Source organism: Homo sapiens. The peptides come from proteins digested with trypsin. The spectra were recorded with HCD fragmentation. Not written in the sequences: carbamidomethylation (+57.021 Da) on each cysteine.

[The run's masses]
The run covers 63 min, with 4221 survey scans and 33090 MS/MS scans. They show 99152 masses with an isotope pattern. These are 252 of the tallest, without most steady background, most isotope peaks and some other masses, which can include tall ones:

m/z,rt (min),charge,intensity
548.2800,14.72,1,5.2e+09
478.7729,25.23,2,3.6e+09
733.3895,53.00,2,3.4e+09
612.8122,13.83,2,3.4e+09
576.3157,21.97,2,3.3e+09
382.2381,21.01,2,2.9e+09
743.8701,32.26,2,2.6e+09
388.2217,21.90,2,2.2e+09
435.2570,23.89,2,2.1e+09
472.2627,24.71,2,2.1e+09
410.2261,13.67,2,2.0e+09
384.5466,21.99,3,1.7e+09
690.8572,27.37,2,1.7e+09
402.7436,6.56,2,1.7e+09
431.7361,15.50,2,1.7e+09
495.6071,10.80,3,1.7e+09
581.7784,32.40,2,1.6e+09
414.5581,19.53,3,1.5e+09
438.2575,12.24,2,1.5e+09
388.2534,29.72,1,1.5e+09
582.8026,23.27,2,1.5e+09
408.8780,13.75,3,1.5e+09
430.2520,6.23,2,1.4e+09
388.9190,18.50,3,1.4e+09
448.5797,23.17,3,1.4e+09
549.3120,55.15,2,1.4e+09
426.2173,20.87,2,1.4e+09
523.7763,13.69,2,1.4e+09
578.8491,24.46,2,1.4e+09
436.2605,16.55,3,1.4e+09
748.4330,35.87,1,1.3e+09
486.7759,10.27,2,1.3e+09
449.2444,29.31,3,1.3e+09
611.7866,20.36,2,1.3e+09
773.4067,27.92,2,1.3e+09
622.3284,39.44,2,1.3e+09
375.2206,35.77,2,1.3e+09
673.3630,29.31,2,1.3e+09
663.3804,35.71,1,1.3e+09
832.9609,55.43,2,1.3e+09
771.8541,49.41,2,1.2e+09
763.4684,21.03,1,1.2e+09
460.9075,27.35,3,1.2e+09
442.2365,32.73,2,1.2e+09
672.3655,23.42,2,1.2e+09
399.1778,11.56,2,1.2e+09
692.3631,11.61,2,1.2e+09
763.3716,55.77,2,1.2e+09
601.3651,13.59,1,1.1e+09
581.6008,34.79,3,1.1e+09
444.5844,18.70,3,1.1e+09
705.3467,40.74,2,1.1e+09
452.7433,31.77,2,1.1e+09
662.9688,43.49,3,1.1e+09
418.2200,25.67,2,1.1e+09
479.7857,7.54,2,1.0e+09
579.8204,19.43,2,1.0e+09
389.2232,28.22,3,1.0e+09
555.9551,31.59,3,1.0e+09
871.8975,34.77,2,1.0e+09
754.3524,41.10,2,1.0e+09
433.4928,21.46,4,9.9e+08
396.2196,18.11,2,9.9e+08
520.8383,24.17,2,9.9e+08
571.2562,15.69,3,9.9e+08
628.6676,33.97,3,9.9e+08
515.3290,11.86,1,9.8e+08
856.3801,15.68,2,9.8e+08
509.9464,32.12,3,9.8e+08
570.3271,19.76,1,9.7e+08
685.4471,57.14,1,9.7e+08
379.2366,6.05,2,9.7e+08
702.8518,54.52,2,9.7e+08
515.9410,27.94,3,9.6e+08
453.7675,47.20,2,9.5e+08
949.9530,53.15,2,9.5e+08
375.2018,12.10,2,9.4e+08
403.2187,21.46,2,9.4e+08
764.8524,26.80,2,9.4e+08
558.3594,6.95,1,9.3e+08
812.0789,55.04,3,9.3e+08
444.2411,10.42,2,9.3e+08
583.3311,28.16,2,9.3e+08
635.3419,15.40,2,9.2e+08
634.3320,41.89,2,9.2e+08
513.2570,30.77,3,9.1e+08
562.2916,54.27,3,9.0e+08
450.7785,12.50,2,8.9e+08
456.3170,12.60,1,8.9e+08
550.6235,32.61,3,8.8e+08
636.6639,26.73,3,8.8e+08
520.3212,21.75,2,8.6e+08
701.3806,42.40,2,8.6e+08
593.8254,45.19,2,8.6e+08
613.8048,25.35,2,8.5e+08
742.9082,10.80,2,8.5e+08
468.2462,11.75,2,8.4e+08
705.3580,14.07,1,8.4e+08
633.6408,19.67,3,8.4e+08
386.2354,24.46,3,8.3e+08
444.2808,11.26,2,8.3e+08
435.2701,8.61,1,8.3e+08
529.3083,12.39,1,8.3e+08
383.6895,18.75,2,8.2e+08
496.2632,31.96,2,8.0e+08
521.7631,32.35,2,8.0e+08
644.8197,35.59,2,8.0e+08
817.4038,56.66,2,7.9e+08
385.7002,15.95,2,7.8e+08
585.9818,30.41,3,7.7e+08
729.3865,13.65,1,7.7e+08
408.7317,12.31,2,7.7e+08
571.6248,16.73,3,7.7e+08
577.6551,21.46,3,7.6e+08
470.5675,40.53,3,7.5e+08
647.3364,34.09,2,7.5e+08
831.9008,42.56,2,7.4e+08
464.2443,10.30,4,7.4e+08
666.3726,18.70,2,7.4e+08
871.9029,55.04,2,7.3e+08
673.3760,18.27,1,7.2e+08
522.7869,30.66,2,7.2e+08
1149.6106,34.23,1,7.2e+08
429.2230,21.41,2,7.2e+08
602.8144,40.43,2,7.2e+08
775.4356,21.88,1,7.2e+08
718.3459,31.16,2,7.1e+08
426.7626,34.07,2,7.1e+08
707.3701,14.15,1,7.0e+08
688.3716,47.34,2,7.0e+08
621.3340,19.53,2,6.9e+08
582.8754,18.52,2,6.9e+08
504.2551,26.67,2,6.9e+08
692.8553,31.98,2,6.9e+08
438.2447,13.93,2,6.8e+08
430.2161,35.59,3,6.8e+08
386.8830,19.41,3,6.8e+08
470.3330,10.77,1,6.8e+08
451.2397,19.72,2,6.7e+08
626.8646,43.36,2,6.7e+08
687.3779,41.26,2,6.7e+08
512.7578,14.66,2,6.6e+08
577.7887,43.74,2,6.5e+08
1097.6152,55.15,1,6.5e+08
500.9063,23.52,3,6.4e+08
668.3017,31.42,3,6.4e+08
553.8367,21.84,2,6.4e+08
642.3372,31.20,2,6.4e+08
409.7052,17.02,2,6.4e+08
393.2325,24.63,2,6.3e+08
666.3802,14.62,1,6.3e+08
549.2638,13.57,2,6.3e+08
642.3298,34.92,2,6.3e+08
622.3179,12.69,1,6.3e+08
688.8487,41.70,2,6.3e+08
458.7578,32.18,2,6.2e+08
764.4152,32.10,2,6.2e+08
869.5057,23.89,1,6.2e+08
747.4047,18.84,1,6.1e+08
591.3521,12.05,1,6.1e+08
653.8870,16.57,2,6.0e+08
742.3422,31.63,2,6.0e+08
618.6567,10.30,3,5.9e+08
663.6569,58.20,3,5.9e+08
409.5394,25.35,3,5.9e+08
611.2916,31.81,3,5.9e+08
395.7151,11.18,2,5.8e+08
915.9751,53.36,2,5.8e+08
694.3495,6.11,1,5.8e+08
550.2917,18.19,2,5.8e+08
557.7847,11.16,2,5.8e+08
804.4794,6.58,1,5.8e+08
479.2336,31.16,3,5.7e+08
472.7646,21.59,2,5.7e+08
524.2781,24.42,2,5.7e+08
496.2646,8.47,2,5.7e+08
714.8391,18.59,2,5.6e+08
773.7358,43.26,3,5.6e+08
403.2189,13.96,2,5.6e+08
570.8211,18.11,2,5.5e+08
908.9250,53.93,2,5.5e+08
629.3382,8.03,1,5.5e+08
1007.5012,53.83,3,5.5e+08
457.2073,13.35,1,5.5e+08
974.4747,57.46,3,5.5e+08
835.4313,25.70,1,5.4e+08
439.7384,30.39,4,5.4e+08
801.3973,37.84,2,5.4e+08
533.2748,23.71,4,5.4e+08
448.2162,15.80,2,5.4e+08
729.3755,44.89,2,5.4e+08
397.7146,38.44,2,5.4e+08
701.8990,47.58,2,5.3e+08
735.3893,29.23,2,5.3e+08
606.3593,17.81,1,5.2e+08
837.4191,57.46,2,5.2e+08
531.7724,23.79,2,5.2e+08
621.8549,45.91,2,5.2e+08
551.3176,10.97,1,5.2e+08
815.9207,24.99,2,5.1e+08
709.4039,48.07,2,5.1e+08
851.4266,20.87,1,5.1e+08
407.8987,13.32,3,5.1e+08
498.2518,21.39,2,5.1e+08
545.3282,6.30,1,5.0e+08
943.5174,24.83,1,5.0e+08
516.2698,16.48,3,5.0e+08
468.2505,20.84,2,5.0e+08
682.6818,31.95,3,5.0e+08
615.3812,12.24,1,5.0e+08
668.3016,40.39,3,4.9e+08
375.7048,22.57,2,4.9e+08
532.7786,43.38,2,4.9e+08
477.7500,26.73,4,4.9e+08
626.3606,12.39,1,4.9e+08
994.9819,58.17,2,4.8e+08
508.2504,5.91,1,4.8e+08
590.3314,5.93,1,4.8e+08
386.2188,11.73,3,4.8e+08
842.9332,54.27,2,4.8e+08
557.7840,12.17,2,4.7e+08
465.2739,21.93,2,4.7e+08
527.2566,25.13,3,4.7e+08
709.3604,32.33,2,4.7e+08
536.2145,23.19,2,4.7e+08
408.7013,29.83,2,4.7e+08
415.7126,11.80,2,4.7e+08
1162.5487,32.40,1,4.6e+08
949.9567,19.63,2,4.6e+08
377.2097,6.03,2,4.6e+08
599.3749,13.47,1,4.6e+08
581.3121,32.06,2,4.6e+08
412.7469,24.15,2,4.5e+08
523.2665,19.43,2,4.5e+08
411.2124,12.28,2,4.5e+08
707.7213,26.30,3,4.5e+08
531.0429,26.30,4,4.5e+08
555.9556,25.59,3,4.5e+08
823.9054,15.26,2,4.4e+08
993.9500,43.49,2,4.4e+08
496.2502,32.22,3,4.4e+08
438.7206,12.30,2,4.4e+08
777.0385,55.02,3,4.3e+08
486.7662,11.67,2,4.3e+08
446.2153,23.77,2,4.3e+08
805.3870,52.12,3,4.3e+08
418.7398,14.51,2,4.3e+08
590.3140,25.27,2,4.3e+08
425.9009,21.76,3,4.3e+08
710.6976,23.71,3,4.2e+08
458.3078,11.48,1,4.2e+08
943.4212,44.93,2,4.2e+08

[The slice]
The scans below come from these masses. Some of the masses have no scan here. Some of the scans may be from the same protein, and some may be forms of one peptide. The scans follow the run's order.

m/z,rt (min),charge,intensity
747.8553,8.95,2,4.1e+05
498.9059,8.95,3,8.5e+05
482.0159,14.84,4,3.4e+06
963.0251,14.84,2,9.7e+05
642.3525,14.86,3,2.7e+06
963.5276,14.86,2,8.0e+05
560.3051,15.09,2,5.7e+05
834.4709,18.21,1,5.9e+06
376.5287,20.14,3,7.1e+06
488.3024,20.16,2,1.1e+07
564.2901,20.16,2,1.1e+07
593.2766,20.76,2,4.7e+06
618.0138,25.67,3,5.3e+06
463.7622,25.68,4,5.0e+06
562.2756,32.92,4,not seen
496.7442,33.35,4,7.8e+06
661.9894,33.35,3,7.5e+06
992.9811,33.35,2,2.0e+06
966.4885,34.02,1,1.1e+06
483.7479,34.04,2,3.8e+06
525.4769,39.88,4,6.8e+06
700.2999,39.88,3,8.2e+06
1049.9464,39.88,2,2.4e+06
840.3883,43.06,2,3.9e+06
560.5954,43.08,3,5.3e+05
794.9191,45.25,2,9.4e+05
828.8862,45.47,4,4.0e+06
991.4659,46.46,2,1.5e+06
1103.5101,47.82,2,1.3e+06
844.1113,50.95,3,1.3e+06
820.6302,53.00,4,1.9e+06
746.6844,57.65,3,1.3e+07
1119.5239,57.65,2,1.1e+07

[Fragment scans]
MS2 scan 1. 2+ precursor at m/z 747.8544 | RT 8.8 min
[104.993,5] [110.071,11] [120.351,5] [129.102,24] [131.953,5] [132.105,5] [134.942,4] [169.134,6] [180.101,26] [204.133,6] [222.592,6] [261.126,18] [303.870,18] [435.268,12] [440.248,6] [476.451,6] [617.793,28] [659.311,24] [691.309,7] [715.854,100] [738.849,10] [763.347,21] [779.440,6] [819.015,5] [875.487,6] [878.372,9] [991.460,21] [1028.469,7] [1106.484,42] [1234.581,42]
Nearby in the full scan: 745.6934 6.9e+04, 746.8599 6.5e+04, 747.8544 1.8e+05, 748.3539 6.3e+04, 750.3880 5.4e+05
ID: IM(+15.99)KDLDQCRDGK
Estimated probability: 0.99
Other candidates: nothing close
From: Protein S100-A10 (S100A10, P60903)
Fragment annotation:
m/z 129.102: y1-18
m/z 204.133: y2
m/z 261.126: b2
m/z 440.248: b4-64
m/z 617.793: y10^2+
m/z 659.311: y11-64^2+
m/z 691.309: y11^2+
m/z 715.854: parent-64^2+
m/z 738.849: parent-18^2+
m/z 763.347: y6
m/z 878.372: y7
m/z 991.460: y8
m/z 1106.484: y9
m/z 1234.581: y10

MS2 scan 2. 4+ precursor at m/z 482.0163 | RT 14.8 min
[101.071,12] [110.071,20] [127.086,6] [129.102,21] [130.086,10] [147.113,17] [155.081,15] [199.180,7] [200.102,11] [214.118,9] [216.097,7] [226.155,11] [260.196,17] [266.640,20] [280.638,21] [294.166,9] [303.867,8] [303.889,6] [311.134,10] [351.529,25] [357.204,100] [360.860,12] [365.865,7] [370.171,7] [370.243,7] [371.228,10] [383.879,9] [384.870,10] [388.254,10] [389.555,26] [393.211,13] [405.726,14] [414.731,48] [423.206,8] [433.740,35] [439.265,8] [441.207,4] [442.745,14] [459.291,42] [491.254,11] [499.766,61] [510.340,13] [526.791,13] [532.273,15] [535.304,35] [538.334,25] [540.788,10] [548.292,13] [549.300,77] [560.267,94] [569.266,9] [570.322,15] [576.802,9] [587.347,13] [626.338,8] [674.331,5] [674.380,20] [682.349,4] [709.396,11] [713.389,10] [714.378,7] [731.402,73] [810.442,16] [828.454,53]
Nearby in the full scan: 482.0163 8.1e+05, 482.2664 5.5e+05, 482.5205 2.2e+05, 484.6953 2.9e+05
ID: HREHPKVNVPGSQAQLK
Estimated probability: 0.99
Other candidates: nothing close
From: Nucleobindin-1 (NUCB1, Q02818)
Fragment annotation:
m/z 101.071: immonium Q
m/z 110.071: immonium H
m/z 127.086: int PG-28
m/z 129.102: y1-18
m/z 130.086: y1-17
m/z 147.113: y1
m/z 155.081: int PG
m/z 200.102: int QA
m/z 214.118: int VN
m/z 216.097: int SQ
m/z 226.155: int PK
m/z 260.196: y2
m/z 280.638: b4^2+
m/z 294.166: b2
m/z 370.171: int PGSQ
m/z 370.243: y3-18
m/z 371.228: y3-17
m/z 388.254: y3
m/z 393.211: b6^2+
m/z 405.726: y8-18^2+
m/z 414.731: y8^2+
m/z 423.206: b3
m/z 433.740: b7-18^2+
m/z 439.265: int PKVN
m/z 441.207: int PGSQA
m/z 442.745: b7^2+
m/z 459.291: y4
m/z 491.254: b8-17^2+
m/z 499.766: b8^2+
m/z 532.273: a4
m/z 538.334: int PKVNV
m/z 540.788: b9-17^2+
m/z 549.300: b9^2+
m/z 560.267: b4
m/z 569.266: int PGSQAQ
m/z 570.322: y5-17
m/z 587.347: y5
m/z 626.338: b11^2+
m/z 674.380: y6
m/z 713.389: y7-18
m/z 714.378: y7-17
m/z 731.402: y7
m/z 810.442: y8-18
m/z 828.454: y8

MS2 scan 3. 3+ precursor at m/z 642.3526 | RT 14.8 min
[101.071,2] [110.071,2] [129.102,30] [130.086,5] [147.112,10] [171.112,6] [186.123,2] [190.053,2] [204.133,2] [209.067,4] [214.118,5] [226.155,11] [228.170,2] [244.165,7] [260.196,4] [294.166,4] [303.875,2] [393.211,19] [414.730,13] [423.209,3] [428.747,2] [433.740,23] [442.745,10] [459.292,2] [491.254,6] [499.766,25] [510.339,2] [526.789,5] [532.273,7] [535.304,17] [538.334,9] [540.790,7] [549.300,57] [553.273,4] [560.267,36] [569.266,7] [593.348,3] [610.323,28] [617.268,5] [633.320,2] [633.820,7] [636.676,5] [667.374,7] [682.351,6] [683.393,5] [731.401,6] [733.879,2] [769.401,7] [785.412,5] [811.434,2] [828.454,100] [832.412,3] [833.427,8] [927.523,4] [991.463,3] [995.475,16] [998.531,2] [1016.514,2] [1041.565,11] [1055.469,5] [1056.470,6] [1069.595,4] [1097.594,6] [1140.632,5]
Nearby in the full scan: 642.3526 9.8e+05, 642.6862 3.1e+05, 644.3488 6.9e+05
The same neutral mass as scan 2, in a different charge state and at about the same time. Recurring here: scan 2's b8^2+, b9^2+, y1, y2, y4, y7, y8 and y8^2+.
ID: HREHPKVNVPGSQAQLK
Estimated probability: 0.99
Other candidates: nothing close
From: Nucleobindin-1 (NUCB1, Q02818)
Fragment annotation:
m/z 101.071: immonium Q
m/z 110.071: immonium H
m/z 129.102: y1-18
m/z 130.086: y1-17
m/z 147.112: y1
m/z 186.123: int VN-28
m/z 214.118: int VN
m/z 226.155: int PK
m/z 228.170: int KV
m/z 260.196: y2
m/z 294.166: b2
m/z 393.211: b6^2+
m/z 414.730: y8^2+
m/z 423.209: b3
m/z 433.740: b7-18^2+
m/z 442.745: b7^2+
m/z 459.292: y4
m/z 491.254: b8-17^2+
m/z 499.766: b8^2+
m/z 532.273: a4
m/z 538.334: int PKVNV
m/z 540.790: b9-17^2+
m/z 549.300: b9^2+
m/z 560.267: b4
m/z 569.266: int PGSQAQ
m/z 636.676: parent-17^3+
m/z 683.393: y13^2+
m/z 731.401: y7
m/z 733.879: b13^2+
m/z 769.401: b14^2+
m/z 785.412: b6
m/z 811.434: y8-17
m/z 828.454: y8
m/z 833.427: b15^2+
m/z 927.523: y9
m/z 998.531: b8
m/z 1041.565: y10
m/z 1069.595: a9
m/z 1097.594: b9
m/z 1140.632: y11

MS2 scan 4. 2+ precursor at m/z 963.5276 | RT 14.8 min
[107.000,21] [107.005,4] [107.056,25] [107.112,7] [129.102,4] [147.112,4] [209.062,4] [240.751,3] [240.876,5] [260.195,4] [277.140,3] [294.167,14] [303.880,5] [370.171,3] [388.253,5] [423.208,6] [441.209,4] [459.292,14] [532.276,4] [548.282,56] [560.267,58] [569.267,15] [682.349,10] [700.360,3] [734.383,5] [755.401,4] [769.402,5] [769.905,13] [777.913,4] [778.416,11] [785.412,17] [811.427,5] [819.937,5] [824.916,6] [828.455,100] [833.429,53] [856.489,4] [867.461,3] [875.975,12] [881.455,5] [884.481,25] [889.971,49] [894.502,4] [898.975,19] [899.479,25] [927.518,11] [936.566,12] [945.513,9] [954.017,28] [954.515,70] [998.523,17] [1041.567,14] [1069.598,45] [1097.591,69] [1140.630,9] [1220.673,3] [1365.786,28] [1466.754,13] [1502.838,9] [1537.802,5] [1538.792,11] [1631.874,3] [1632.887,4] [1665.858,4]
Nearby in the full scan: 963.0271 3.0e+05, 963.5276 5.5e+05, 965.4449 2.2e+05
ID: HREHPKVNVPGSQAQLK via the M+1 peak
Estimated probability: 0.99
Other candidates: nothing close
From: Nucleobindin-1 (NUCB1, Q02818)
Fragment annotation:
m/z 129.102: y1-18
m/z 147.112: y1
m/z 260.195: y2
m/z 277.140: b2-17
m/z 294.167: b2
m/z 370.171: int PGSQ
m/z 388.253: y3
m/z 423.208: b3
m/z 441.209: int PGSQA
m/z 459.292: y4
m/z 532.276: a4
m/z 560.267: b4
m/z 569.267: int PGSQAQ
m/z 769.402: b14^2+
m/z 769.905: b14^2+ M+1
m/z 785.412: b6
m/z 811.427: y8-17
m/z 824.916: b15-17^2+
m/z 828.455: y8
m/z 833.429: b15^2+
m/z 856.489: a7
m/z 867.461: b7-17
m/z 881.455: b16-17^2+
m/z 884.481: b7
m/z 889.971: b16^2+
m/z 894.502: y16^2+
m/z 927.518: y9
m/z 954.017: parent-18^2+
m/z 954.515: parent-17^2+
m/z 998.523: b8
m/z 1041.567: y10
m/z 1069.598: a9
m/z 1097.591: b9
m/z 1140.630: y11
m/z 1365.786: y13
m/z 1466.754: b13
m/z 1502.838: y14
m/z 1537.802: b14
m/z 1538.792: b14 M+1
m/z 1631.874: y15
m/z 1632.887: y15 M+1
m/z 1665.858: b15

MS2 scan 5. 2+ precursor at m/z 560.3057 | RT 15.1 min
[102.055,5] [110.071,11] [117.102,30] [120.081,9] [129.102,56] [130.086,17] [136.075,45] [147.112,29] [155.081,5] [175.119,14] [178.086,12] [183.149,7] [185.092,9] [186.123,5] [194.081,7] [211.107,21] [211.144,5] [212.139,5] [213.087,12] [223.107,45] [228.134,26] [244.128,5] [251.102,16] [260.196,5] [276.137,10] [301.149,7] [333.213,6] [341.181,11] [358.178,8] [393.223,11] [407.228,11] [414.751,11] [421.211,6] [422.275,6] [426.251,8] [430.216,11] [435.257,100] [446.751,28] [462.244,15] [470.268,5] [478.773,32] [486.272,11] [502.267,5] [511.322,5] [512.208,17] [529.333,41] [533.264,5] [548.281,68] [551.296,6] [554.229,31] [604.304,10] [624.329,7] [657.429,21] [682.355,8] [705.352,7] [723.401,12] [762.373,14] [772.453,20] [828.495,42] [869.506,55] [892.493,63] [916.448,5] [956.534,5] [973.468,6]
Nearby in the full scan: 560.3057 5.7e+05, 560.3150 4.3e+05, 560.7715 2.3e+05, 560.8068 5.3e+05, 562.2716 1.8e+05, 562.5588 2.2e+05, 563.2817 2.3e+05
ID: YSPDKPVSVK
Estimated probability: 0.99
Other candidates: nothing close
From: Sodium bicarbonate cotransporter 3 (SLC4A7, Q9Y6M7)
Fragment annotation:
m/z 129.102: y1-18
m/z 130.086: y1-17
m/z 136.075: immonium Y
m/z 147.112: y1
m/z 223.107: a2
m/z 251.102: b2
m/z 333.213: y3
m/z 341.181: int PDK
m/z 426.251: y8-18^2+
m/z 435.257: y8^2+
m/z 478.773: y9^2+
m/z 511.322: y5-18
m/z 529.333: y5
m/z 551.296: parent-18^2+
m/z 624.329: int PDKPVS
m/z 657.429: y6
m/z 772.453: y7
m/z 869.506: y8
m/z 956.534: y9

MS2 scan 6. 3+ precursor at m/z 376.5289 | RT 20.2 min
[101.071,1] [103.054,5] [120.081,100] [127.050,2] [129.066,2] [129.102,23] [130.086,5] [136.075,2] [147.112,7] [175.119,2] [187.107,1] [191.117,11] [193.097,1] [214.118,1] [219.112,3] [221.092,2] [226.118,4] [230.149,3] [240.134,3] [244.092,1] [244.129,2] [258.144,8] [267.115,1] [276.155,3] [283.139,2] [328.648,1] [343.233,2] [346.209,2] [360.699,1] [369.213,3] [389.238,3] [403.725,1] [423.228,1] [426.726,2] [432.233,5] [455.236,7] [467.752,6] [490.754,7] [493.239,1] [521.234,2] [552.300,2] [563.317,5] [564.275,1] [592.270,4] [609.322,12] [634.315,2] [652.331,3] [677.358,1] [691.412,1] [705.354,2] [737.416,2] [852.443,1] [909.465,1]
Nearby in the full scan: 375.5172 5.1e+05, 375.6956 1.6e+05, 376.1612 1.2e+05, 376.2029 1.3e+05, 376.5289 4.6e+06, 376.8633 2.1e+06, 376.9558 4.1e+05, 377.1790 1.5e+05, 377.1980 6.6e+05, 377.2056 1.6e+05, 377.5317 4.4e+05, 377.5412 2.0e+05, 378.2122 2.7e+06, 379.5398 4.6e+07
ID: FAGDKGYLT(+27.99)K
Estimated probability: 0.90
Other candidates: nothing close
From: Protein S100-A10 (S100A10, P60903)
Fragment annotation:
m/z 101.071: int AG-28
m/z 120.081: immonium F
m/z 129.066: int AG
m/z 129.102: y1-18
m/z 130.086: y1-17
m/z 136.075: immonium Y
m/z 147.112: y1
m/z 191.117: a2
m/z 193.097: int GY-28
m/z 219.112: b2
m/z 221.092: int GY
m/z 244.092: int AGD
m/z 244.129: int DK
m/z 258.144: y2-18
m/z 276.155: y2
m/z 360.699: y6-17^2+
m/z 369.213: y6^2+
m/z 389.238: y3
m/z 426.726: y7^2+
m/z 455.236: y8^2+
m/z 490.754: y9^2+
m/z 552.300: y4
m/z 609.322: y5
m/z 737.416: y6
m/z 852.443: y7
m/z 909.465: y8

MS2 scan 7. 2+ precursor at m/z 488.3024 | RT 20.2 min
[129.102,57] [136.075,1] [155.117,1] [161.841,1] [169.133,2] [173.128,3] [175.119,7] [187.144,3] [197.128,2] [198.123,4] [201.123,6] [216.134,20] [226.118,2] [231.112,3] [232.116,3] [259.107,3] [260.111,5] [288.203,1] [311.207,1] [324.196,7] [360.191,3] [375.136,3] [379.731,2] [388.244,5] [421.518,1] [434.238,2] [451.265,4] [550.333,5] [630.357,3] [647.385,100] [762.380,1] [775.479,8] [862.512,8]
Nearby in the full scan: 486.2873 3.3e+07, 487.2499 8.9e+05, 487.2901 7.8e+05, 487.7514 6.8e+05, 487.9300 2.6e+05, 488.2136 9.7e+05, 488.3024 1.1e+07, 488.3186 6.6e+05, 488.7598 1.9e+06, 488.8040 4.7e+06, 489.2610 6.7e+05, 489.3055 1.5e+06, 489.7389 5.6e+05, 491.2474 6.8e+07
ID: LSKPVYLR
Estimated probability: 0.99
Other candidates: nothing close
From: LYR motif-containing protein 1 (LYRM1, O43325)
Fragment annotation:
m/z 136.075: immonium Y
m/z 169.133: int PV-28
m/z 173.128: a2
m/z 175.119: y1
m/z 197.128: int PV
m/z 198.123: int SK-18
m/z 201.123: b2
m/z 216.134: int SK
m/z 288.203: y2
m/z 311.207: b3-18
m/z 324.196: y5^2+
m/z 360.191: int PVY
m/z 379.731: y6-17^2+
m/z 388.244: y6^2+
m/z 434.238: y3-17
m/z 451.265: y3
m/z 550.333: y4
m/z 630.357: y5-17
m/z 647.385: y5
m/z 775.479: y6
m/z 862.512: y7

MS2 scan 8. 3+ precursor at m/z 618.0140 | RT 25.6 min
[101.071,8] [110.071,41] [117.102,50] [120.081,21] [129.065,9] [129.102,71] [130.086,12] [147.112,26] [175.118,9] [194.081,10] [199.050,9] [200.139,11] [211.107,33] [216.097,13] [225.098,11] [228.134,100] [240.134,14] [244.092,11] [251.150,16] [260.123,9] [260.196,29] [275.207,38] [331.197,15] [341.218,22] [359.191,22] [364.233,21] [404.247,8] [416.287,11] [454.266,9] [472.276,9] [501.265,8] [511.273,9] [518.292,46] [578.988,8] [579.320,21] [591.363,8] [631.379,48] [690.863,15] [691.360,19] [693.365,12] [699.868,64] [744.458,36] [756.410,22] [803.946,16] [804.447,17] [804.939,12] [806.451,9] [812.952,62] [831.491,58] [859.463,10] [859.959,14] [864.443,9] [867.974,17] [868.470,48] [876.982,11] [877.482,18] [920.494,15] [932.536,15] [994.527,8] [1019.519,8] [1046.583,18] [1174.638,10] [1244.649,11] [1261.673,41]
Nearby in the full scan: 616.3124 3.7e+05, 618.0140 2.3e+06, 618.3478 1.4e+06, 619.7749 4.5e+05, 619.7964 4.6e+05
ID: VQLLHSQNTSLINT(+27.99)KK
Estimated probability: 0.90
Other candidates: nothing close
From: Myosin-13 (MYH13, Q9UKX3)
Fragment annotation:
m/z 101.071: immonium Q
m/z 110.071: immonium H
m/z 129.102: y1-18
m/z 130.086: y1-17
m/z 147.112: y1
m/z 200.139: a2
m/z 211.107: b2-17
m/z 216.097: int SQ
m/z 225.098: int HS
m/z 228.134: b2
m/z 244.092: int NT(+27.99)
m/z 251.150: int LH
m/z 275.207: y2
m/z 341.218: b3
m/z 364.233: int LLH
m/z 404.247: y3
m/z 501.265: y4-17
m/z 511.273: b9^2+
m/z 518.292: y4
m/z 591.363: b5
m/z 631.379: y5
m/z 690.863: y12-18^2+
m/z 691.360: y12-17^2+
m/z 699.868: y12^2+
m/z 744.458: y6
m/z 756.410: y13^2+
m/z 803.946: y14-18^2+
m/z 804.447: y14-18^2+ M+1
m/z 806.451: b7
m/z 812.952: y14^2+
m/z 831.491: y7
m/z 867.974: y15-18^2+
m/z 868.470: y15-17^2+
m/z 876.982: y15^2+
m/z 877.482: y15^2+ M+1
m/z 920.494: b8
m/z 932.536: y8
m/z 1046.583: y9
m/z 1174.638: y10
m/z 1244.649: y11-17
m/z 1261.673: y11

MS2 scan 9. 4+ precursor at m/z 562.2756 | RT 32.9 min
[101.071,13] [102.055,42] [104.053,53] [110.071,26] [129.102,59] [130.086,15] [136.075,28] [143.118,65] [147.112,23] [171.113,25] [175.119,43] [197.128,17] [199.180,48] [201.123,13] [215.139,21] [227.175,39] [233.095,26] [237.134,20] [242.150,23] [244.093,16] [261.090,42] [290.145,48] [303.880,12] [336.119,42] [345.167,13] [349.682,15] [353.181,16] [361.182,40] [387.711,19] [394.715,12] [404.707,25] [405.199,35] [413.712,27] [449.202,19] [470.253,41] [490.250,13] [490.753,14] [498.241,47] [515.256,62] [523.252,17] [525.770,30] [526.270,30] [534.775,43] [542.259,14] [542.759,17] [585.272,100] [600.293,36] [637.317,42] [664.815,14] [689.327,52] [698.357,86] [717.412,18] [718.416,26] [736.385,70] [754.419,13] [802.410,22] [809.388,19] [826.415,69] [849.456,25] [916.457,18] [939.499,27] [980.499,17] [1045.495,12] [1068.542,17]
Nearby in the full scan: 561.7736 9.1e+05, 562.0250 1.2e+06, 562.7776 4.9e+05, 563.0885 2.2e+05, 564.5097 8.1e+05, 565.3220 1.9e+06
ID: KKMEGDLNEM(+15.99)EIQLGHSNR via the M+1 peak
Estimated probability: 0.35
Other candidates: something else 0.65
From: Myosin-13 (MYH13, Q9UKX3), if the peptide is right
Fragment annotation:
m/z 101.071: immonium Q
m/z 102.055: immonium E
m/z 104.053: immonium M
m/z 110.071: immonium H
m/z 129.102: b2^2+
m/z 130.086: b3^3+
m/z 175.119: y1
m/z 345.167: b6^2+
m/z 523.252: b9^2+
m/z 689.327: b6
m/z 802.410: b7
m/z 916.457: b8
m/z 1045.495: b9

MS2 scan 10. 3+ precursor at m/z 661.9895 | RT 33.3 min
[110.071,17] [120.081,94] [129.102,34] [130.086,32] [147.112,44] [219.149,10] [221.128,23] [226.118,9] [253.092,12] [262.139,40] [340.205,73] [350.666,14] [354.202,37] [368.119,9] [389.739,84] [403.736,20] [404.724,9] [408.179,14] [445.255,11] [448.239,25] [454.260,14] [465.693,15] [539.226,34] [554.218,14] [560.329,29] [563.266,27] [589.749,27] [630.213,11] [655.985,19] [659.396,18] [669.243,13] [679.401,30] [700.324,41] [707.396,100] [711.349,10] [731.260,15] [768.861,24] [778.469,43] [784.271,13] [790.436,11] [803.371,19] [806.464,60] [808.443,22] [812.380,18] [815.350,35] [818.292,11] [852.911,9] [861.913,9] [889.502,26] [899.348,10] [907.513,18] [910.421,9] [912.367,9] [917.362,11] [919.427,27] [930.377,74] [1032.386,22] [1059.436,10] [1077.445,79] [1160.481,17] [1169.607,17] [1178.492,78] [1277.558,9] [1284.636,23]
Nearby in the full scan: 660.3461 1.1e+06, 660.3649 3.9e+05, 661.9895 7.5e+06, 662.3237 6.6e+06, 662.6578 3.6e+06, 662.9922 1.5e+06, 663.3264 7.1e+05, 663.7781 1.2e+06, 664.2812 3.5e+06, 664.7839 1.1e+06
ID: KRGFAFVTFDDHDSVDK
Estimated probability: 0.99
Other candidates: nothing close
From: Heterogeneous nuclear ribonucleoprotein A1 (HNRNPA1, P09651) (or a close relative)
Fragment annotation:
m/z 110.071: immonium H
m/z 120.081: immonium F
m/z 129.102: y1-18
m/z 130.086: y1-17
m/z 147.112: y1
m/z 253.092: int DH
m/z 262.139: y2
m/z 350.666: y6^2+
m/z 354.202: b6^2+
m/z 368.119: int DDH
m/z 403.736: b7^2+
m/z 408.179: y7^2+
m/z 445.255: b8-18^2+
m/z 448.239: y4
m/z 454.260: b8^2+
m/z 465.693: y8^2+
m/z 539.226: y9^2+
m/z 560.329: b5
m/z 563.266: y5
m/z 589.749: y10^2+
m/z 655.985: parent-18^3+
m/z 679.401: a6
m/z 700.324: y6
m/z 707.396: b6
m/z 711.349: b12^2+
m/z 768.861: b13^2+
m/z 778.469: a7
m/z 803.371: b14-18^2+
m/z 806.464: b7
m/z 812.380: b14^2+
m/z 815.350: y7
m/z 852.911: b15-18^2+
m/z 861.913: b15^2+
m/z 889.502: b8-18
m/z 907.513: b8
m/z 910.421: b16-18^2+
m/z 912.367: y8-18
m/z 919.427: b16^2+
m/z 930.377: y8
m/z 1059.436: y9-18
m/z 1077.445: y9
m/z 1160.481: y10-18
m/z 1169.607: b10
m/z 1178.492: y10
m/z 1277.558: y11
m/z 1284.636: b11

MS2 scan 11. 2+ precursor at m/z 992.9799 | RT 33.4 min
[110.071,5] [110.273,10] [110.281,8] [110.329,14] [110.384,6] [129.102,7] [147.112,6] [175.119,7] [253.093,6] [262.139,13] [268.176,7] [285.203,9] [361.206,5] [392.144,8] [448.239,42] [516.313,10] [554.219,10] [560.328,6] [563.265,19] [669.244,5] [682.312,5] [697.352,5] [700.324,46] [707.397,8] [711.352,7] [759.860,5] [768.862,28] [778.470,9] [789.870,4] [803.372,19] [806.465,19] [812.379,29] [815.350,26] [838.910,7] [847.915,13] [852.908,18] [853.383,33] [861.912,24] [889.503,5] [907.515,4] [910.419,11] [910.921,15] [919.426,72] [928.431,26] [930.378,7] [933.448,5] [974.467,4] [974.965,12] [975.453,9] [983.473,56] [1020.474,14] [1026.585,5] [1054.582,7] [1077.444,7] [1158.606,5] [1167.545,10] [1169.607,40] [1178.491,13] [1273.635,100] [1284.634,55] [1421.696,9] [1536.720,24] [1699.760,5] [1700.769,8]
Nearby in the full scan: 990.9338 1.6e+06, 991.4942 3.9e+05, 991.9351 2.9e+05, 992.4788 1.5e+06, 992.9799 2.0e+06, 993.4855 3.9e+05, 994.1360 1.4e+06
ID: KRGFAFVTFDDHDSVDK via the M+1 peak
Estimated probability: 0.99
Other candidates: nothing close
From: Heterogeneous nuclear ribonucleoprotein A1 (HNRNPA1, P09651) (or a close relative)
Fragment annotation:
m/z 110.071: immonium H
m/z 129.102: y1-18
m/z 147.112: y1
m/z 253.093: int DH
m/z 262.139: y2
m/z 268.176: b2-17
m/z 285.203: b2
m/z 361.206: y3
m/z 448.239: y4
m/z 560.328: b5
m/z 563.265: y5
m/z 682.312: y6-18
m/z 700.324: y6
m/z 707.397: b6
m/z 711.352: b12^2+
m/z 759.860: b13-18^2+
m/z 768.862: b13^2+
m/z 778.470: a7
m/z 803.372: b14-18^2+
m/z 806.465: b7
m/z 812.379: b14^2+
m/z 815.350: y7
m/z 852.908: b15-18^2+
m/z 861.912: b15^2+
m/z 889.503: b8-18
m/z 907.515: b8
m/z 910.419: b16-18^2+
m/z 910.921: b16-17^2+
m/z 919.426: b16^2+
m/z 928.431: y16^2+
m/z 930.378: y8
m/z 983.473: parent-18^2+
m/z 1026.585: a9
m/z 1054.582: b9
m/z 1077.444: y9
m/z 1169.607: b10
m/z 1178.491: y10
m/z 1284.634: b11
m/z 1421.696: b12
m/z 1536.720: b13
m/z 1699.760: y15
m/z 1700.769: y15 M+1

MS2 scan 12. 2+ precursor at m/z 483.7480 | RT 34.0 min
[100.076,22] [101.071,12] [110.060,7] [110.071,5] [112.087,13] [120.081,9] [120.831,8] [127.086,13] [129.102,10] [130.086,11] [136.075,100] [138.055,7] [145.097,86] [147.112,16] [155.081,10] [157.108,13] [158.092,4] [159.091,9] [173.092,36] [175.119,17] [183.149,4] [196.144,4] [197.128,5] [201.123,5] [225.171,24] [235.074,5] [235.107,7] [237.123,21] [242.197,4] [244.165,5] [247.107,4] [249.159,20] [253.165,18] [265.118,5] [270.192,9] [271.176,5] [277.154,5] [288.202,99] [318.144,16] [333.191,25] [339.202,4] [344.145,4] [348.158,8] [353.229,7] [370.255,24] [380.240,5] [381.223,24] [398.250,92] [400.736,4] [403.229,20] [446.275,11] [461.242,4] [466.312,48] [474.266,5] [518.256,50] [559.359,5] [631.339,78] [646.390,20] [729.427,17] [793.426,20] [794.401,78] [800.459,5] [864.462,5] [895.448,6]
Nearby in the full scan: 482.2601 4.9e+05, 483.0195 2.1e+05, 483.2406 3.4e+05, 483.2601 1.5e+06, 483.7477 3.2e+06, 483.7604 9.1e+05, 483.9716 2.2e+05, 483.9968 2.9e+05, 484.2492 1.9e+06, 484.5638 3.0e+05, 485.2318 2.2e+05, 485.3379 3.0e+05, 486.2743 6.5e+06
ID: ATYLDDLR
Estimated probability: 0.99
Other candidates: nothing close
From: Geranylgeranyl transferase type-2 subunit alpha (RABGGTA, Q92696)
Fragment annotation:
m/z 112.087: immonium R-17
m/z 136.075: immonium Y
m/z 145.097: a2
m/z 155.081: b2-18
m/z 157.108: y1-18
m/z 158.092: y1-17
m/z 173.092: b2
m/z 175.119: y1
m/z 237.123: int TY-28
m/z 247.107: int TY-18
m/z 249.159: int YL-28
m/z 265.118: int TY
m/z 270.192: y2-18
m/z 271.176: y2-17
m/z 277.154: int YL
m/z 288.202: y2
m/z 318.144: b3-18
m/z 344.145: int LDD
m/z 403.229: y3
m/z 518.256: y4
m/z 631.339: y5
m/z 794.401: y6
m/z 895.448: y7

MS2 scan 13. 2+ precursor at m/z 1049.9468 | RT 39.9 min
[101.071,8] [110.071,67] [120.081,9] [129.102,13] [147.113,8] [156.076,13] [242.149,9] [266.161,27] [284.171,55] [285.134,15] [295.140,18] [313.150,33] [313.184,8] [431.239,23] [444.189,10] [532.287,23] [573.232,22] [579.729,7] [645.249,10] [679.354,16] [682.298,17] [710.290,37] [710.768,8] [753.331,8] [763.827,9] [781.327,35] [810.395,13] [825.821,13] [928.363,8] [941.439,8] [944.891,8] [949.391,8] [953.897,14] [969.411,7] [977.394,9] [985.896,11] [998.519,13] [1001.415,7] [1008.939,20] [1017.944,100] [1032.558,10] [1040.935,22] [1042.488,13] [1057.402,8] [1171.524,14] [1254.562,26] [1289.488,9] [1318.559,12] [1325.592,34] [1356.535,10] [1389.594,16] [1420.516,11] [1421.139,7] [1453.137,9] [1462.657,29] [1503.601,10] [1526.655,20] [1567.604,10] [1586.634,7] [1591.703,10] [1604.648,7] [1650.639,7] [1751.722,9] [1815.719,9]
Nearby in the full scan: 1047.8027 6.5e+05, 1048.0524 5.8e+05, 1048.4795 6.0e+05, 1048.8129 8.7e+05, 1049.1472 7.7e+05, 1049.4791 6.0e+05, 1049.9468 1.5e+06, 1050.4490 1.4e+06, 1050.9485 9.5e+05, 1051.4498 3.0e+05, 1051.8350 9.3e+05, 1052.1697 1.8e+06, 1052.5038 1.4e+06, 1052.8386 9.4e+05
ID: PSQMEHAM(+15.99)ETMMFTFHK
Estimated probability: 0.99
Other candidates: nothing close
From: Protein S100-A10 (S100A10, P60903)
Fragment annotation:
m/z 101.071: immonium Q
m/z 110.071: immonium H
m/z 120.081: immonium F
m/z 129.102: y1-18
m/z 147.113: y1
m/z 266.161: y2-18
m/z 284.171: y2
m/z 285.134: int FH
m/z 295.140: b3-18
m/z 313.150: b3
m/z 431.239: y3
m/z 444.189: b4
m/z 532.287: y4
m/z 573.232: b5
m/z 579.729: b10^2+
m/z 645.249: b11^2+
m/z 679.354: y5
m/z 682.298: a6
m/z 710.290: b6
m/z 710.768: b12^2+
m/z 753.331: a7
m/z 763.827: y12^2+
m/z 781.327: b7
m/z 810.395: y6
m/z 825.821: b14-18^2+
m/z 928.363: b8
m/z 941.439: y7
m/z 949.391: y15-17^2+
m/z 1001.415: y16^2+
m/z 1017.944: parent-64^2+
m/z 1040.935: parent-18^2+
m/z 1042.488: y8
m/z 1057.402: b9
m/z 1171.524: y9
m/z 1254.562: y10-64
m/z 1289.488: b11
m/z 1318.559: y10
m/z 1325.592: y11-64
m/z 1356.535: b12-64
m/z 1389.594: y11
m/z 1462.657: y12-64
m/z 1503.601: b13-64
m/z 1526.655: y12
m/z 1567.604: b13
m/z 1591.703: y13-64
m/z 1604.648: b14-64
m/z 1650.639: b14-18
m/z 1751.722: b15-64
m/z 1815.719: b15

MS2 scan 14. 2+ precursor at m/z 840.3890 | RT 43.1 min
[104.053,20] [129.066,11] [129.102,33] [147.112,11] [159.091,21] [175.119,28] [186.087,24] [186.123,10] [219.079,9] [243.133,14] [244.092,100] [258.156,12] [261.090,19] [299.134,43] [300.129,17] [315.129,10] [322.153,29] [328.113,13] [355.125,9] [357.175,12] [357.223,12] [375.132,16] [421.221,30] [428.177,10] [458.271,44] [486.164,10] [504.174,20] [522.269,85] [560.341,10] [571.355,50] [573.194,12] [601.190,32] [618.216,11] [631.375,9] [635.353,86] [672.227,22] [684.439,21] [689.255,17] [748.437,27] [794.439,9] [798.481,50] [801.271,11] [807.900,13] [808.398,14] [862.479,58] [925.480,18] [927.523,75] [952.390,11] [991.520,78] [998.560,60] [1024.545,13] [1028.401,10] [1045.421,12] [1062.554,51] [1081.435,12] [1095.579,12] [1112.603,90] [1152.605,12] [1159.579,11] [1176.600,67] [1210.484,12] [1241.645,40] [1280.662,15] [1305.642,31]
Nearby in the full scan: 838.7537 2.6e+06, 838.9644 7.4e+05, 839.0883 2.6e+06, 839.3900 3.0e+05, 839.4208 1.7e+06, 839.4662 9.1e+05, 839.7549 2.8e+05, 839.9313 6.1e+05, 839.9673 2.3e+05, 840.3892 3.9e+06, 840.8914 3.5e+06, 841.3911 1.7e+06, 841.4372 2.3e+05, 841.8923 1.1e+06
ID: AGDMENAENILTVM(+15.99)R
Estimated probability: 0.99
Other candidates: nothing close
From: Leucine-rich PPR motif-containing protein, mitochondrial (LRPPRC, P42704)
Fragment annotation:
m/z 104.053: immonium M
m/z 129.066: b2
m/z 175.119: y1
m/z 186.087: int NA
m/z 244.092: b3
m/z 258.156: y2-64
m/z 261.090: int ME
m/z 315.129: int ENA
m/z 322.153: y2
m/z 357.175: int ENI
m/z 357.223: y3-64
m/z 375.132: b4
m/z 421.221: y3
m/z 458.271: y4-64
m/z 486.164: b5-18
m/z 504.174: b5
m/z 522.269: y4
m/z 571.355: y5-64
m/z 601.190: b6-17
m/z 618.216: b6
m/z 635.353: y5
m/z 672.227: b7-17
m/z 684.439: y6-64
m/z 689.255: b7
m/z 748.437: y6
m/z 798.481: y7-64
m/z 801.271: b8-17
m/z 862.479: y7
m/z 927.523: y8-64
m/z 991.520: y8
m/z 998.560: y9-64
m/z 1028.401: b10-17
m/z 1045.421: b10
m/z 1062.554: y9
m/z 1112.603: y10-64
m/z 1159.579: y10-17
m/z 1176.600: y10
m/z 1241.645: y11-64
m/z 1305.642: y11

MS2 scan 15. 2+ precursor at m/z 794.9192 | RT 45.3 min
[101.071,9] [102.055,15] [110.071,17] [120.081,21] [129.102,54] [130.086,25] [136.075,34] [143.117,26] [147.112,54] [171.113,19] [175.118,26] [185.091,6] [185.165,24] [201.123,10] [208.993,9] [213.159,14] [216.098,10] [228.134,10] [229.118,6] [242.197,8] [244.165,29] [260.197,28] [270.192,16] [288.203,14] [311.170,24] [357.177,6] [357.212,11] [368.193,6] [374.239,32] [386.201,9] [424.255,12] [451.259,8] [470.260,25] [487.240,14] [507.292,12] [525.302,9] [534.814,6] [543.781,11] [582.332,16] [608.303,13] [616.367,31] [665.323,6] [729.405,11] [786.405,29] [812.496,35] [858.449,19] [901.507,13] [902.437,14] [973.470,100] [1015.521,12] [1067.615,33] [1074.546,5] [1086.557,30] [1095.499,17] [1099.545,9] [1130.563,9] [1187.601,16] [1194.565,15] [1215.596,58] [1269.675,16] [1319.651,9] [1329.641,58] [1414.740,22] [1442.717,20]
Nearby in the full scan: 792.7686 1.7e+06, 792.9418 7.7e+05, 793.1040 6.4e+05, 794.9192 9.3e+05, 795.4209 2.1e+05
ID: RIPSGAFEDLENLK
Estimated probability: 0.99
Other candidates: nothing close
From: Peroxidasin homolog (PXDN, Q92626)
Fragment annotation:
m/z 102.055: immonium E
m/z 120.081: immonium F
m/z 129.102: y1-18
m/z 130.086: y1-17
m/z 147.112: y1
m/z 185.091: int PS
m/z 201.123: int DL-28
m/z 216.098: int SGA
m/z 228.134: int NL
m/z 229.118: int DL
m/z 242.197: a2
m/z 260.197: y2
m/z 270.192: b2
m/z 357.177: int LEN
m/z 357.212: y3-17
m/z 374.239: y3
m/z 470.260: int LENL
m/z 487.240: b9^2+
m/z 543.781: b10^2+
m/z 582.332: b6
m/z 608.303: b11^2+
m/z 616.367: y5
m/z 665.323: b12^2+
m/z 729.405: b7
m/z 786.405: parent-17^2+
m/z 858.449: b8
m/z 973.470: b9
m/z 1086.557: b10
m/z 1187.601: a11
m/z 1215.596: b11
m/z 1319.651: y12
m/z 1329.641: b12
m/z 1442.717: b13

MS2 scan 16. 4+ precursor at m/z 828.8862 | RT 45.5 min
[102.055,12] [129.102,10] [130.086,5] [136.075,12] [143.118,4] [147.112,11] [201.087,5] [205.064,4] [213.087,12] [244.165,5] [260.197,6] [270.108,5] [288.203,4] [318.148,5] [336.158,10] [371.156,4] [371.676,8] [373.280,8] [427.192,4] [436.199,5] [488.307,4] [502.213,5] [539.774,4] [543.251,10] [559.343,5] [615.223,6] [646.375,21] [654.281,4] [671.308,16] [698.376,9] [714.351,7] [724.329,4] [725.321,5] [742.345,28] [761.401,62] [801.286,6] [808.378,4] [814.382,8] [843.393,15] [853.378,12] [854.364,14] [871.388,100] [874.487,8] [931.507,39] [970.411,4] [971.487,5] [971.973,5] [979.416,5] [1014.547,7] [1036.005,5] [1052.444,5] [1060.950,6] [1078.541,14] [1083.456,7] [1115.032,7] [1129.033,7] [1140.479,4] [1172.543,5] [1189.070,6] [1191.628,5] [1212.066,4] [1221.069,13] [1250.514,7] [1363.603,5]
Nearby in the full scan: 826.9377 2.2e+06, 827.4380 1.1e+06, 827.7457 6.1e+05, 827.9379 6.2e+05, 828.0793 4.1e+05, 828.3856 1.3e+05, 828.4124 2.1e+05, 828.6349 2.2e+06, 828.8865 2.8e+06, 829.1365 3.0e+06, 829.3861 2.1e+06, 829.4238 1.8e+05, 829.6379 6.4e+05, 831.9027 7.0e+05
ID: QREEQAEPDGTEVADKAGYLM(+15.99)GLNSAEM(+15.99)LK
Estimated probability: 0.90
Other candidates: nothing close
From: Myosin-13 (MYH13, Q9UKX3)
Fragment annotation:
m/z 102.055: immonium E
m/z 129.102: y1-18
m/z 130.086: y1-17
m/z 136.075: immonium Y
m/z 147.112: y1
m/z 201.087: int AE
m/z 205.064: int M(+15.99)G
m/z 213.087: int PD
m/z 260.197: y2
m/z 270.108: int PDG
m/z 318.148: int LM(+15.99)G
m/z 336.158: b5^2+
m/z 371.156: int PDGT
m/z 371.676: b6^2+
m/z 427.192: b7-18^2+
m/z 436.199: b7^2+
m/z 543.251: b4
m/z 654.281: b5-17
m/z 671.308: b5
m/z 714.351: a6
m/z 724.329: b6-18
m/z 725.321: b6-17
m/z 742.345: b6
m/z 808.378: y7
m/z 843.393: a7
m/z 853.378: b7-18
m/z 854.364: b7-17
m/z 871.388: b7
m/z 971.973: y18^2+
m/z 1083.456: b9
m/z 1140.479: b10

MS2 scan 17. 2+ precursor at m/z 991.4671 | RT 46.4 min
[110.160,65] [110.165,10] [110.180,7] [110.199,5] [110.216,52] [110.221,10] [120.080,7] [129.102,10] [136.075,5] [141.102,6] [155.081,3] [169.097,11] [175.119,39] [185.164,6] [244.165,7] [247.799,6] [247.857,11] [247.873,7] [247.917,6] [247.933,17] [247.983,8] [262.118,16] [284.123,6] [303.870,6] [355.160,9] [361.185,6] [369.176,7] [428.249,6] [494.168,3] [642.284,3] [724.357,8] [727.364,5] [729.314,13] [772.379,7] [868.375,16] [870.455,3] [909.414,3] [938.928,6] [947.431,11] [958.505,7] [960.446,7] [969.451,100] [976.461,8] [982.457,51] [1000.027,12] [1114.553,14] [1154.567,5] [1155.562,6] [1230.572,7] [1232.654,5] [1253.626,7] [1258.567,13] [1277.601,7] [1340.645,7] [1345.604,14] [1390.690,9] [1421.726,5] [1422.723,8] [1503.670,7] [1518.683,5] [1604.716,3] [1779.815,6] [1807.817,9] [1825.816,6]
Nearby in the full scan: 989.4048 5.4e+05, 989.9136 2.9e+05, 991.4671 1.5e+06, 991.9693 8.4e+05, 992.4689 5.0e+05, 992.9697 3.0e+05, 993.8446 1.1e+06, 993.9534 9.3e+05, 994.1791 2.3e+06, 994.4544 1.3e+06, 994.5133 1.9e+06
ID: unknown

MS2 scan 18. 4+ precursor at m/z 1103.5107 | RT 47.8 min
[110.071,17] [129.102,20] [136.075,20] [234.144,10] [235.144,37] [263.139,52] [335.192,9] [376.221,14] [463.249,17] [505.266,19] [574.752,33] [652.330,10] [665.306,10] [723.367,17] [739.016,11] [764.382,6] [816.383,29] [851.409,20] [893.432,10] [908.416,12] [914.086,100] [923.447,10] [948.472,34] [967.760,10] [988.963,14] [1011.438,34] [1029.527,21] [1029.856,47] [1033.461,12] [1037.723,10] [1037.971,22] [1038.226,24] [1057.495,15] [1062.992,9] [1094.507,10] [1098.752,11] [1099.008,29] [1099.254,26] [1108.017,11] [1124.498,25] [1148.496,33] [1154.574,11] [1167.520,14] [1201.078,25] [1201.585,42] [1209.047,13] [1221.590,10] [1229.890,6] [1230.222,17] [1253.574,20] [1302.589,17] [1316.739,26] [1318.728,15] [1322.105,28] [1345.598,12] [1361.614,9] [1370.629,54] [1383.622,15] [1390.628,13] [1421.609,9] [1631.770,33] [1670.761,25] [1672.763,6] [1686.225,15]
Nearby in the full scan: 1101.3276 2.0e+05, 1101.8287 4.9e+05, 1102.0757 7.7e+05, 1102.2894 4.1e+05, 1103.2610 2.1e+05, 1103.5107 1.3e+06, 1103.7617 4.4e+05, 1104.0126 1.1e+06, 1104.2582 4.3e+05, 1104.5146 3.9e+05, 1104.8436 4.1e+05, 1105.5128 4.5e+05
ID: YVIEFASTKPASESCPPESDTHMTLPLSSVHCSVSDQTSK via the M+1 peak
Estimated probability: 0.99
Other candidates: nothing close
From: Ubiquitin carboxyl-terminal hydrolase 28 (USP28, Q96RU2)
Fragment annotation:
m/z 110.071: immonium H
m/z 129.102: y1-18
m/z 136.075: immonium Y
m/z 234.144: y2
m/z 235.144: a2
m/z 263.139: b2
m/z 335.192: y3
m/z 376.221: b3
m/z 463.249: y4
m/z 505.266: b4
m/z 574.752: y10^2+
m/z 652.330: b5
m/z 665.306: y6
m/z 723.367: b6
m/z 739.016: y20^3+
m/z 764.382: y7
m/z 816.383: y15^2+
m/z 851.409: y8
m/z 893.432: b8-18
m/z 914.086: y25^3+
m/z 923.447: y17^2+
m/z 988.963: y18^2+
m/z 1011.438: y9
m/z 1037.723: y38^4+
m/z 1037.971: y38^4+ M+1
m/z 1038.226: y38^4+ M+2
m/z 1057.495: y19^2+
m/z 1098.752: parent-18^4+
m/z 1099.008: parent-17^4+
m/z 1099.254: parent-17^4+ M+1
m/z 1108.017: y20^2+
m/z 1124.498: y31^3+
m/z 1148.496: y10
m/z 1209.047: y22^2+
m/z 1229.890: y34^3+
m/z 1230.222: y34^3+ M+1
m/z 1253.574: y35^3+
m/z 1302.589: y36^3+
m/z 1322.105: y24^2+
m/z 1345.598: y37^3+
m/z 1361.614: y25-18^2+
m/z 1370.629: y25^2+
m/z 1421.609: y13
m/z 1631.770: y15
m/z 1670.761: b15
m/z 1686.225: y31^2+

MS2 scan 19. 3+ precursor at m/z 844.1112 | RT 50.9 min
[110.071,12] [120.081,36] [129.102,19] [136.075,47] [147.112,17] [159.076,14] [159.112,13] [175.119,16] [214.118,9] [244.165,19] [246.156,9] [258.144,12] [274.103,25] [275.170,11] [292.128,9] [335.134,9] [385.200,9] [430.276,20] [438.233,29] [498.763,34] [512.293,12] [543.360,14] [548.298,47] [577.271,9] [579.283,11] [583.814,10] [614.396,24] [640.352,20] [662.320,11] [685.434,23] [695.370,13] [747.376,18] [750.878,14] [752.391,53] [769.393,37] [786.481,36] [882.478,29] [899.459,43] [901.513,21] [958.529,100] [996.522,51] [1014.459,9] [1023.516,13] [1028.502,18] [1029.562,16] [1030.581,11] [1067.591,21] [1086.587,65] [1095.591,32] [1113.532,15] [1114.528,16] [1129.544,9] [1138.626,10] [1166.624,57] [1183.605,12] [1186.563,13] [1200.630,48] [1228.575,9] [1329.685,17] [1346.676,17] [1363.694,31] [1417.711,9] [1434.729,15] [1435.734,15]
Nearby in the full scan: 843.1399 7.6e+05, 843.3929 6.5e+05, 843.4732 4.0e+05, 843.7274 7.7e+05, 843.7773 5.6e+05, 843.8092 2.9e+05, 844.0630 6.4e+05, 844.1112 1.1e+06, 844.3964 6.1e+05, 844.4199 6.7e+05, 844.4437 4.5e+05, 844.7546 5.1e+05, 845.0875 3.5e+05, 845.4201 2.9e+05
ID: NRQLQELNVAYNGAGDTAALALAR via the M+1 peak
Estimated probability: 0.99
Other candidates: nothing close
From: NLR family member X1 (NLRX1, Q86UT6)
Fragment annotation:
m/z 136.075: immonium Y
m/z 175.119: y1
m/z 214.118: int NV
m/z 246.156: y2
m/z 274.103: int GDT
m/z 335.134: int YNG
m/z 385.200: b6^2+
m/z 430.276: y4
m/z 498.763: b8^2+
m/z 512.293: b4
m/z 543.360: y5
m/z 548.298: b9^2+
m/z 583.814: b10^2+
m/z 614.396: y6
m/z 640.352: b5
m/z 685.434: y7
m/z 750.878: b13^2+
m/z 769.393: b6
m/z 786.481: y8
m/z 882.478: b7
m/z 901.513: y9
m/z 958.529: y10
m/z 996.522: b8
m/z 1029.562: y11
m/z 1067.591: a9
m/z 1086.587: y12
m/z 1095.591: b9
m/z 1138.626: a10
m/z 1166.624: b10
m/z 1183.605: y13-17
m/z 1200.630: y13
m/z 1329.685: b11
m/z 1346.676: y14-17
m/z 1363.694: y14
m/z 1417.711: y15-17
m/z 1434.729: y15
m/z 1435.734: y15 M+1

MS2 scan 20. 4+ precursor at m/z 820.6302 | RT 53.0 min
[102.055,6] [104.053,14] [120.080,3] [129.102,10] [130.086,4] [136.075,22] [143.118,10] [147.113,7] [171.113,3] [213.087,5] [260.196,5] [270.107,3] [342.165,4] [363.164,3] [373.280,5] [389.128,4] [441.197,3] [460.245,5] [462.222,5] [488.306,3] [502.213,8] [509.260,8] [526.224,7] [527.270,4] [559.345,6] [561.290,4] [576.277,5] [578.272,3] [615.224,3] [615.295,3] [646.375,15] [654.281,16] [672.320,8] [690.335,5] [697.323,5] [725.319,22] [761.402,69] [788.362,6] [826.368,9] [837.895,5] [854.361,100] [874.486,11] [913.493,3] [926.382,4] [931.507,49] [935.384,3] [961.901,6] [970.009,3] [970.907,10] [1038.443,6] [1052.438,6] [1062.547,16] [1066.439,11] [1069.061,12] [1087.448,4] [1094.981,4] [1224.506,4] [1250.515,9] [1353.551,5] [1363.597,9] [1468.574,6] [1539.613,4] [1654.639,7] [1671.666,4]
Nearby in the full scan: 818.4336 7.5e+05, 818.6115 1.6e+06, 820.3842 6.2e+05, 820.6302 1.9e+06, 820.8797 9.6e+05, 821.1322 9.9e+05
ID: Q(-17.03)REEQAEPDGTEVADKAGYLM(+15.99)GLNSAEMLK
Estimated probability: 0.20
Other candidates: QREEQ(-17.03)AEPDGTEVADKAGYLM(+15.99)GLNSAEMLK 0.10; Q(-17.03)REEQAEPDGTEVADKAGYLMGLNSAEM(+15.99)LK 0.05; something else 0.65
These differ only in where the modification sits.
From: Myosin-13 (MYH13, Q9UKX3), if the peptide is right
Fragment annotation under the best match:
m/z 102.055: immonium E
m/z 104.053: immonium M
m/z 129.102: y1-18
m/z 130.086: y1-17
m/z 136.075: immonium Y
m/z 147.113: y1
m/z 260.196: y2
m/z 270.107: int PDG
m/z 363.164: b6^2+
m/z 526.224: b4
m/z 654.281: b5
m/z 697.323: a6
m/z 725.319: b6
m/z 826.368: a7
m/z 854.361: b7
m/z 1038.443: a9
m/z 1066.439: b9
m/z 1224.506: b11
m/z 1353.551: b12

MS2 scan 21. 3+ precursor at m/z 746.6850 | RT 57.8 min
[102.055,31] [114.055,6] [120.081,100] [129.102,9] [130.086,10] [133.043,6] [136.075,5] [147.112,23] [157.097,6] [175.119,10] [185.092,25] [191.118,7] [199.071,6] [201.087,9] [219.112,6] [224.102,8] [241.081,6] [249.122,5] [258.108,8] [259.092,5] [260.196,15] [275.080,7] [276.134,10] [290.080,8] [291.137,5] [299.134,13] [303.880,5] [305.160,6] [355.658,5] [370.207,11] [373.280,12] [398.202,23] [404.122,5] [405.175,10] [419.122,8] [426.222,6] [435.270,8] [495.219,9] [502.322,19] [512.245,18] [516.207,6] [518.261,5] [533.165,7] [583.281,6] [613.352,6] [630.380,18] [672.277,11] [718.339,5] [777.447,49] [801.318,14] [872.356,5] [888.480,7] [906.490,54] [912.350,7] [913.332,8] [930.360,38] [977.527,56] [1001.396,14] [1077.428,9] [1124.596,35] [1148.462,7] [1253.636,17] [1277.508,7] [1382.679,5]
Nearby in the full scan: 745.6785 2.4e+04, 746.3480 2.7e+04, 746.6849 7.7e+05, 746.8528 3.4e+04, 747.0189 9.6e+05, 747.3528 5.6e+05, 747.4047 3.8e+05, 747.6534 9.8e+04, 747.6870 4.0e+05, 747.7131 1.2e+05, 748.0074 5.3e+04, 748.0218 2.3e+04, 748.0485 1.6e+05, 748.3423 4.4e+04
ID: (+42.01)-AAPSGGVNCEEFAEFQELLK
Estimated probability: 0.99
Other candidates: nothing close
From: Protein MIX23 (MIX23, Q4VC31)
Fragment annotation:
m/z 102.055: immonium E
m/z 114.055: b1
m/z 120.081: immonium F
m/z 129.102: y1-18
m/z 130.086: y1-17
m/z 133.043: immonium C(cam)
m/z 147.112: y1
m/z 157.097: a2
m/z 185.092: b2
m/z 191.118: int FA-28
m/z 201.087: int AE
m/z 219.112: int FA
m/z 241.081: int EE-18
m/z 258.108: int QE
m/z 259.092: int EE
m/z 260.196: y2
m/z 275.080: int NC
m/z 276.134: int FQ
m/z 290.080: int CE
m/z 299.134: int PSGG
m/z 373.280: y3
m/z 398.202: int PSGGV
m/z 404.122: int NCE
m/z 405.175: int EFQ
m/z 419.122: int CEE
m/z 495.219: int FAEF
m/z 502.322: y4
m/z 512.245: int PSGGVN
m/z 518.261: int FQEL
m/z 533.165: int NCEE
m/z 613.352: y5-17
m/z 630.380: y5
m/z 777.447: y6
m/z 888.480: y7-18
m/z 906.490: y7
m/z 977.527: y8
m/z 1124.596: y9
m/z 1253.636: y10
m/z 1382.679: y11

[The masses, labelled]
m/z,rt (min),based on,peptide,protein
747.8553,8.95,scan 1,IM(+15.99)KDLDQCRDGK,S100A10
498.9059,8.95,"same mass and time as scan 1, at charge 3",IM(+15.99)KDLDQCRDGK,S100A10
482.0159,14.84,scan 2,HREHPKVNVPGSQAQLK,NUCB1
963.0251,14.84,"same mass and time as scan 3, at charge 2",HREHPKVNVPGSQAQLK,NUCB1
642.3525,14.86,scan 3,HREHPKVNVPGSQAQLK,NUCB1
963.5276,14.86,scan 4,HREHPKVNVPGSQAQLK via the M+1 peak,NUCB1
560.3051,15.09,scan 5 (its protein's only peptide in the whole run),YSPDKPVSVK,SLC4A7 (rests on one peptide)
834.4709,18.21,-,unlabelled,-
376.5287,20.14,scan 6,FAGDKGYLT(+27.99)K,S100A10
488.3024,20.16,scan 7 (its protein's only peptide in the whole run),LSKPVYLR,LYRM1 (rests on one peptide)
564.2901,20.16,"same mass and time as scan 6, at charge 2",FAGDKGYLT(+27.99)K,S100A10
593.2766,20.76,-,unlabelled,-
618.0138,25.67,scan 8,VQLLHSQNTSLINT(+27.99)KK,MYH13
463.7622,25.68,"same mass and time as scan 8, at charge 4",VQLLHSQNTSLINT(+27.99)KK,MYH13
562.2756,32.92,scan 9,KKMEGDLNEM(+15.99)EIQLGHSNR via the M+1 peak (only a guess),"MYH13, if the peptide is right"
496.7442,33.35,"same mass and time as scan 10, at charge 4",KRGFAFVTFDDHDSVDK,HNRNPA1 (or a close relative)
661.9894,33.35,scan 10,KRGFAFVTFDDHDSVDK,HNRNPA1 (or a close relative)
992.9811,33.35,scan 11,KRGFAFVTFDDHDSVDK via the M+1 peak,HNRNPA1 (or a close relative)
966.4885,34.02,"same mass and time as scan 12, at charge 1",ATYLDDLR,RABGGTA
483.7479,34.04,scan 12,ATYLDDLR,RABGGTA
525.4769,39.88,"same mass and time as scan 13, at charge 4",PSQMEHAM(+15.99)ETMMFTFHK,S100A10
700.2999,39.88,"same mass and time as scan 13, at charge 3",PSQMEHAM(+15.99)ETMMFTFHK,S100A10
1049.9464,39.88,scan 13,PSQMEHAM(+15.99)ETMMFTFHK,S100A10
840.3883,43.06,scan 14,AGDMENAENILTVM(+15.99)R,LRPPRC
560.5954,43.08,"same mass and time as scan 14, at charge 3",AGDMENAENILTVM(+15.99)R,LRPPRC
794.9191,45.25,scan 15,RIPSGAFEDLENLK,PXDN
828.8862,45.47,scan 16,QREEQAEPDGTEVADKAGYLM(+15.99)GLNSAEM(+15.99)LK,MYH13
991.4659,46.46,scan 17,unlabelled,-
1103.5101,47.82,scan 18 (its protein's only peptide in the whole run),YVIEFASTKPASESCPPESDTHMTLPLSSVHCSVSDQTSK via the M+1 peak,USP28 (rests on one peptide)
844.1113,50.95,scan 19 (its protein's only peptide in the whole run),NRQLQELNVAYNGAGDTAALALAR via the M+1 peak,NLRX1 (rests on one peptide)
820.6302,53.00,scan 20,Q(-17.03)REEQAEPDGTEVADKAGYLM(+15.99)GLNSAEMLK (only a guess),"MYH13, if the peptide is right"
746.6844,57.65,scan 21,(+42.01)-AAPSGGVNCEEFAEFQELLK,MIX23
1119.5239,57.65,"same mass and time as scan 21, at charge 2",(+42.01)-AAPSGGVNCEEFAEFQELLK,MIX23

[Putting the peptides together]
- Scans 1, 6 and 13: 3 peptides of Protein S100-A10 (S100A10, P60903). These scans cover residues 2-28 and 55-66 of its 97 residues.
- Scans 8 and 16: 2 peptides of Myosin-13 (MYH13, Q9UKX3). These scans cover residues 370-399 and 1717-1732 of its 1938 residues. Scans 9 and 20 may belong here too.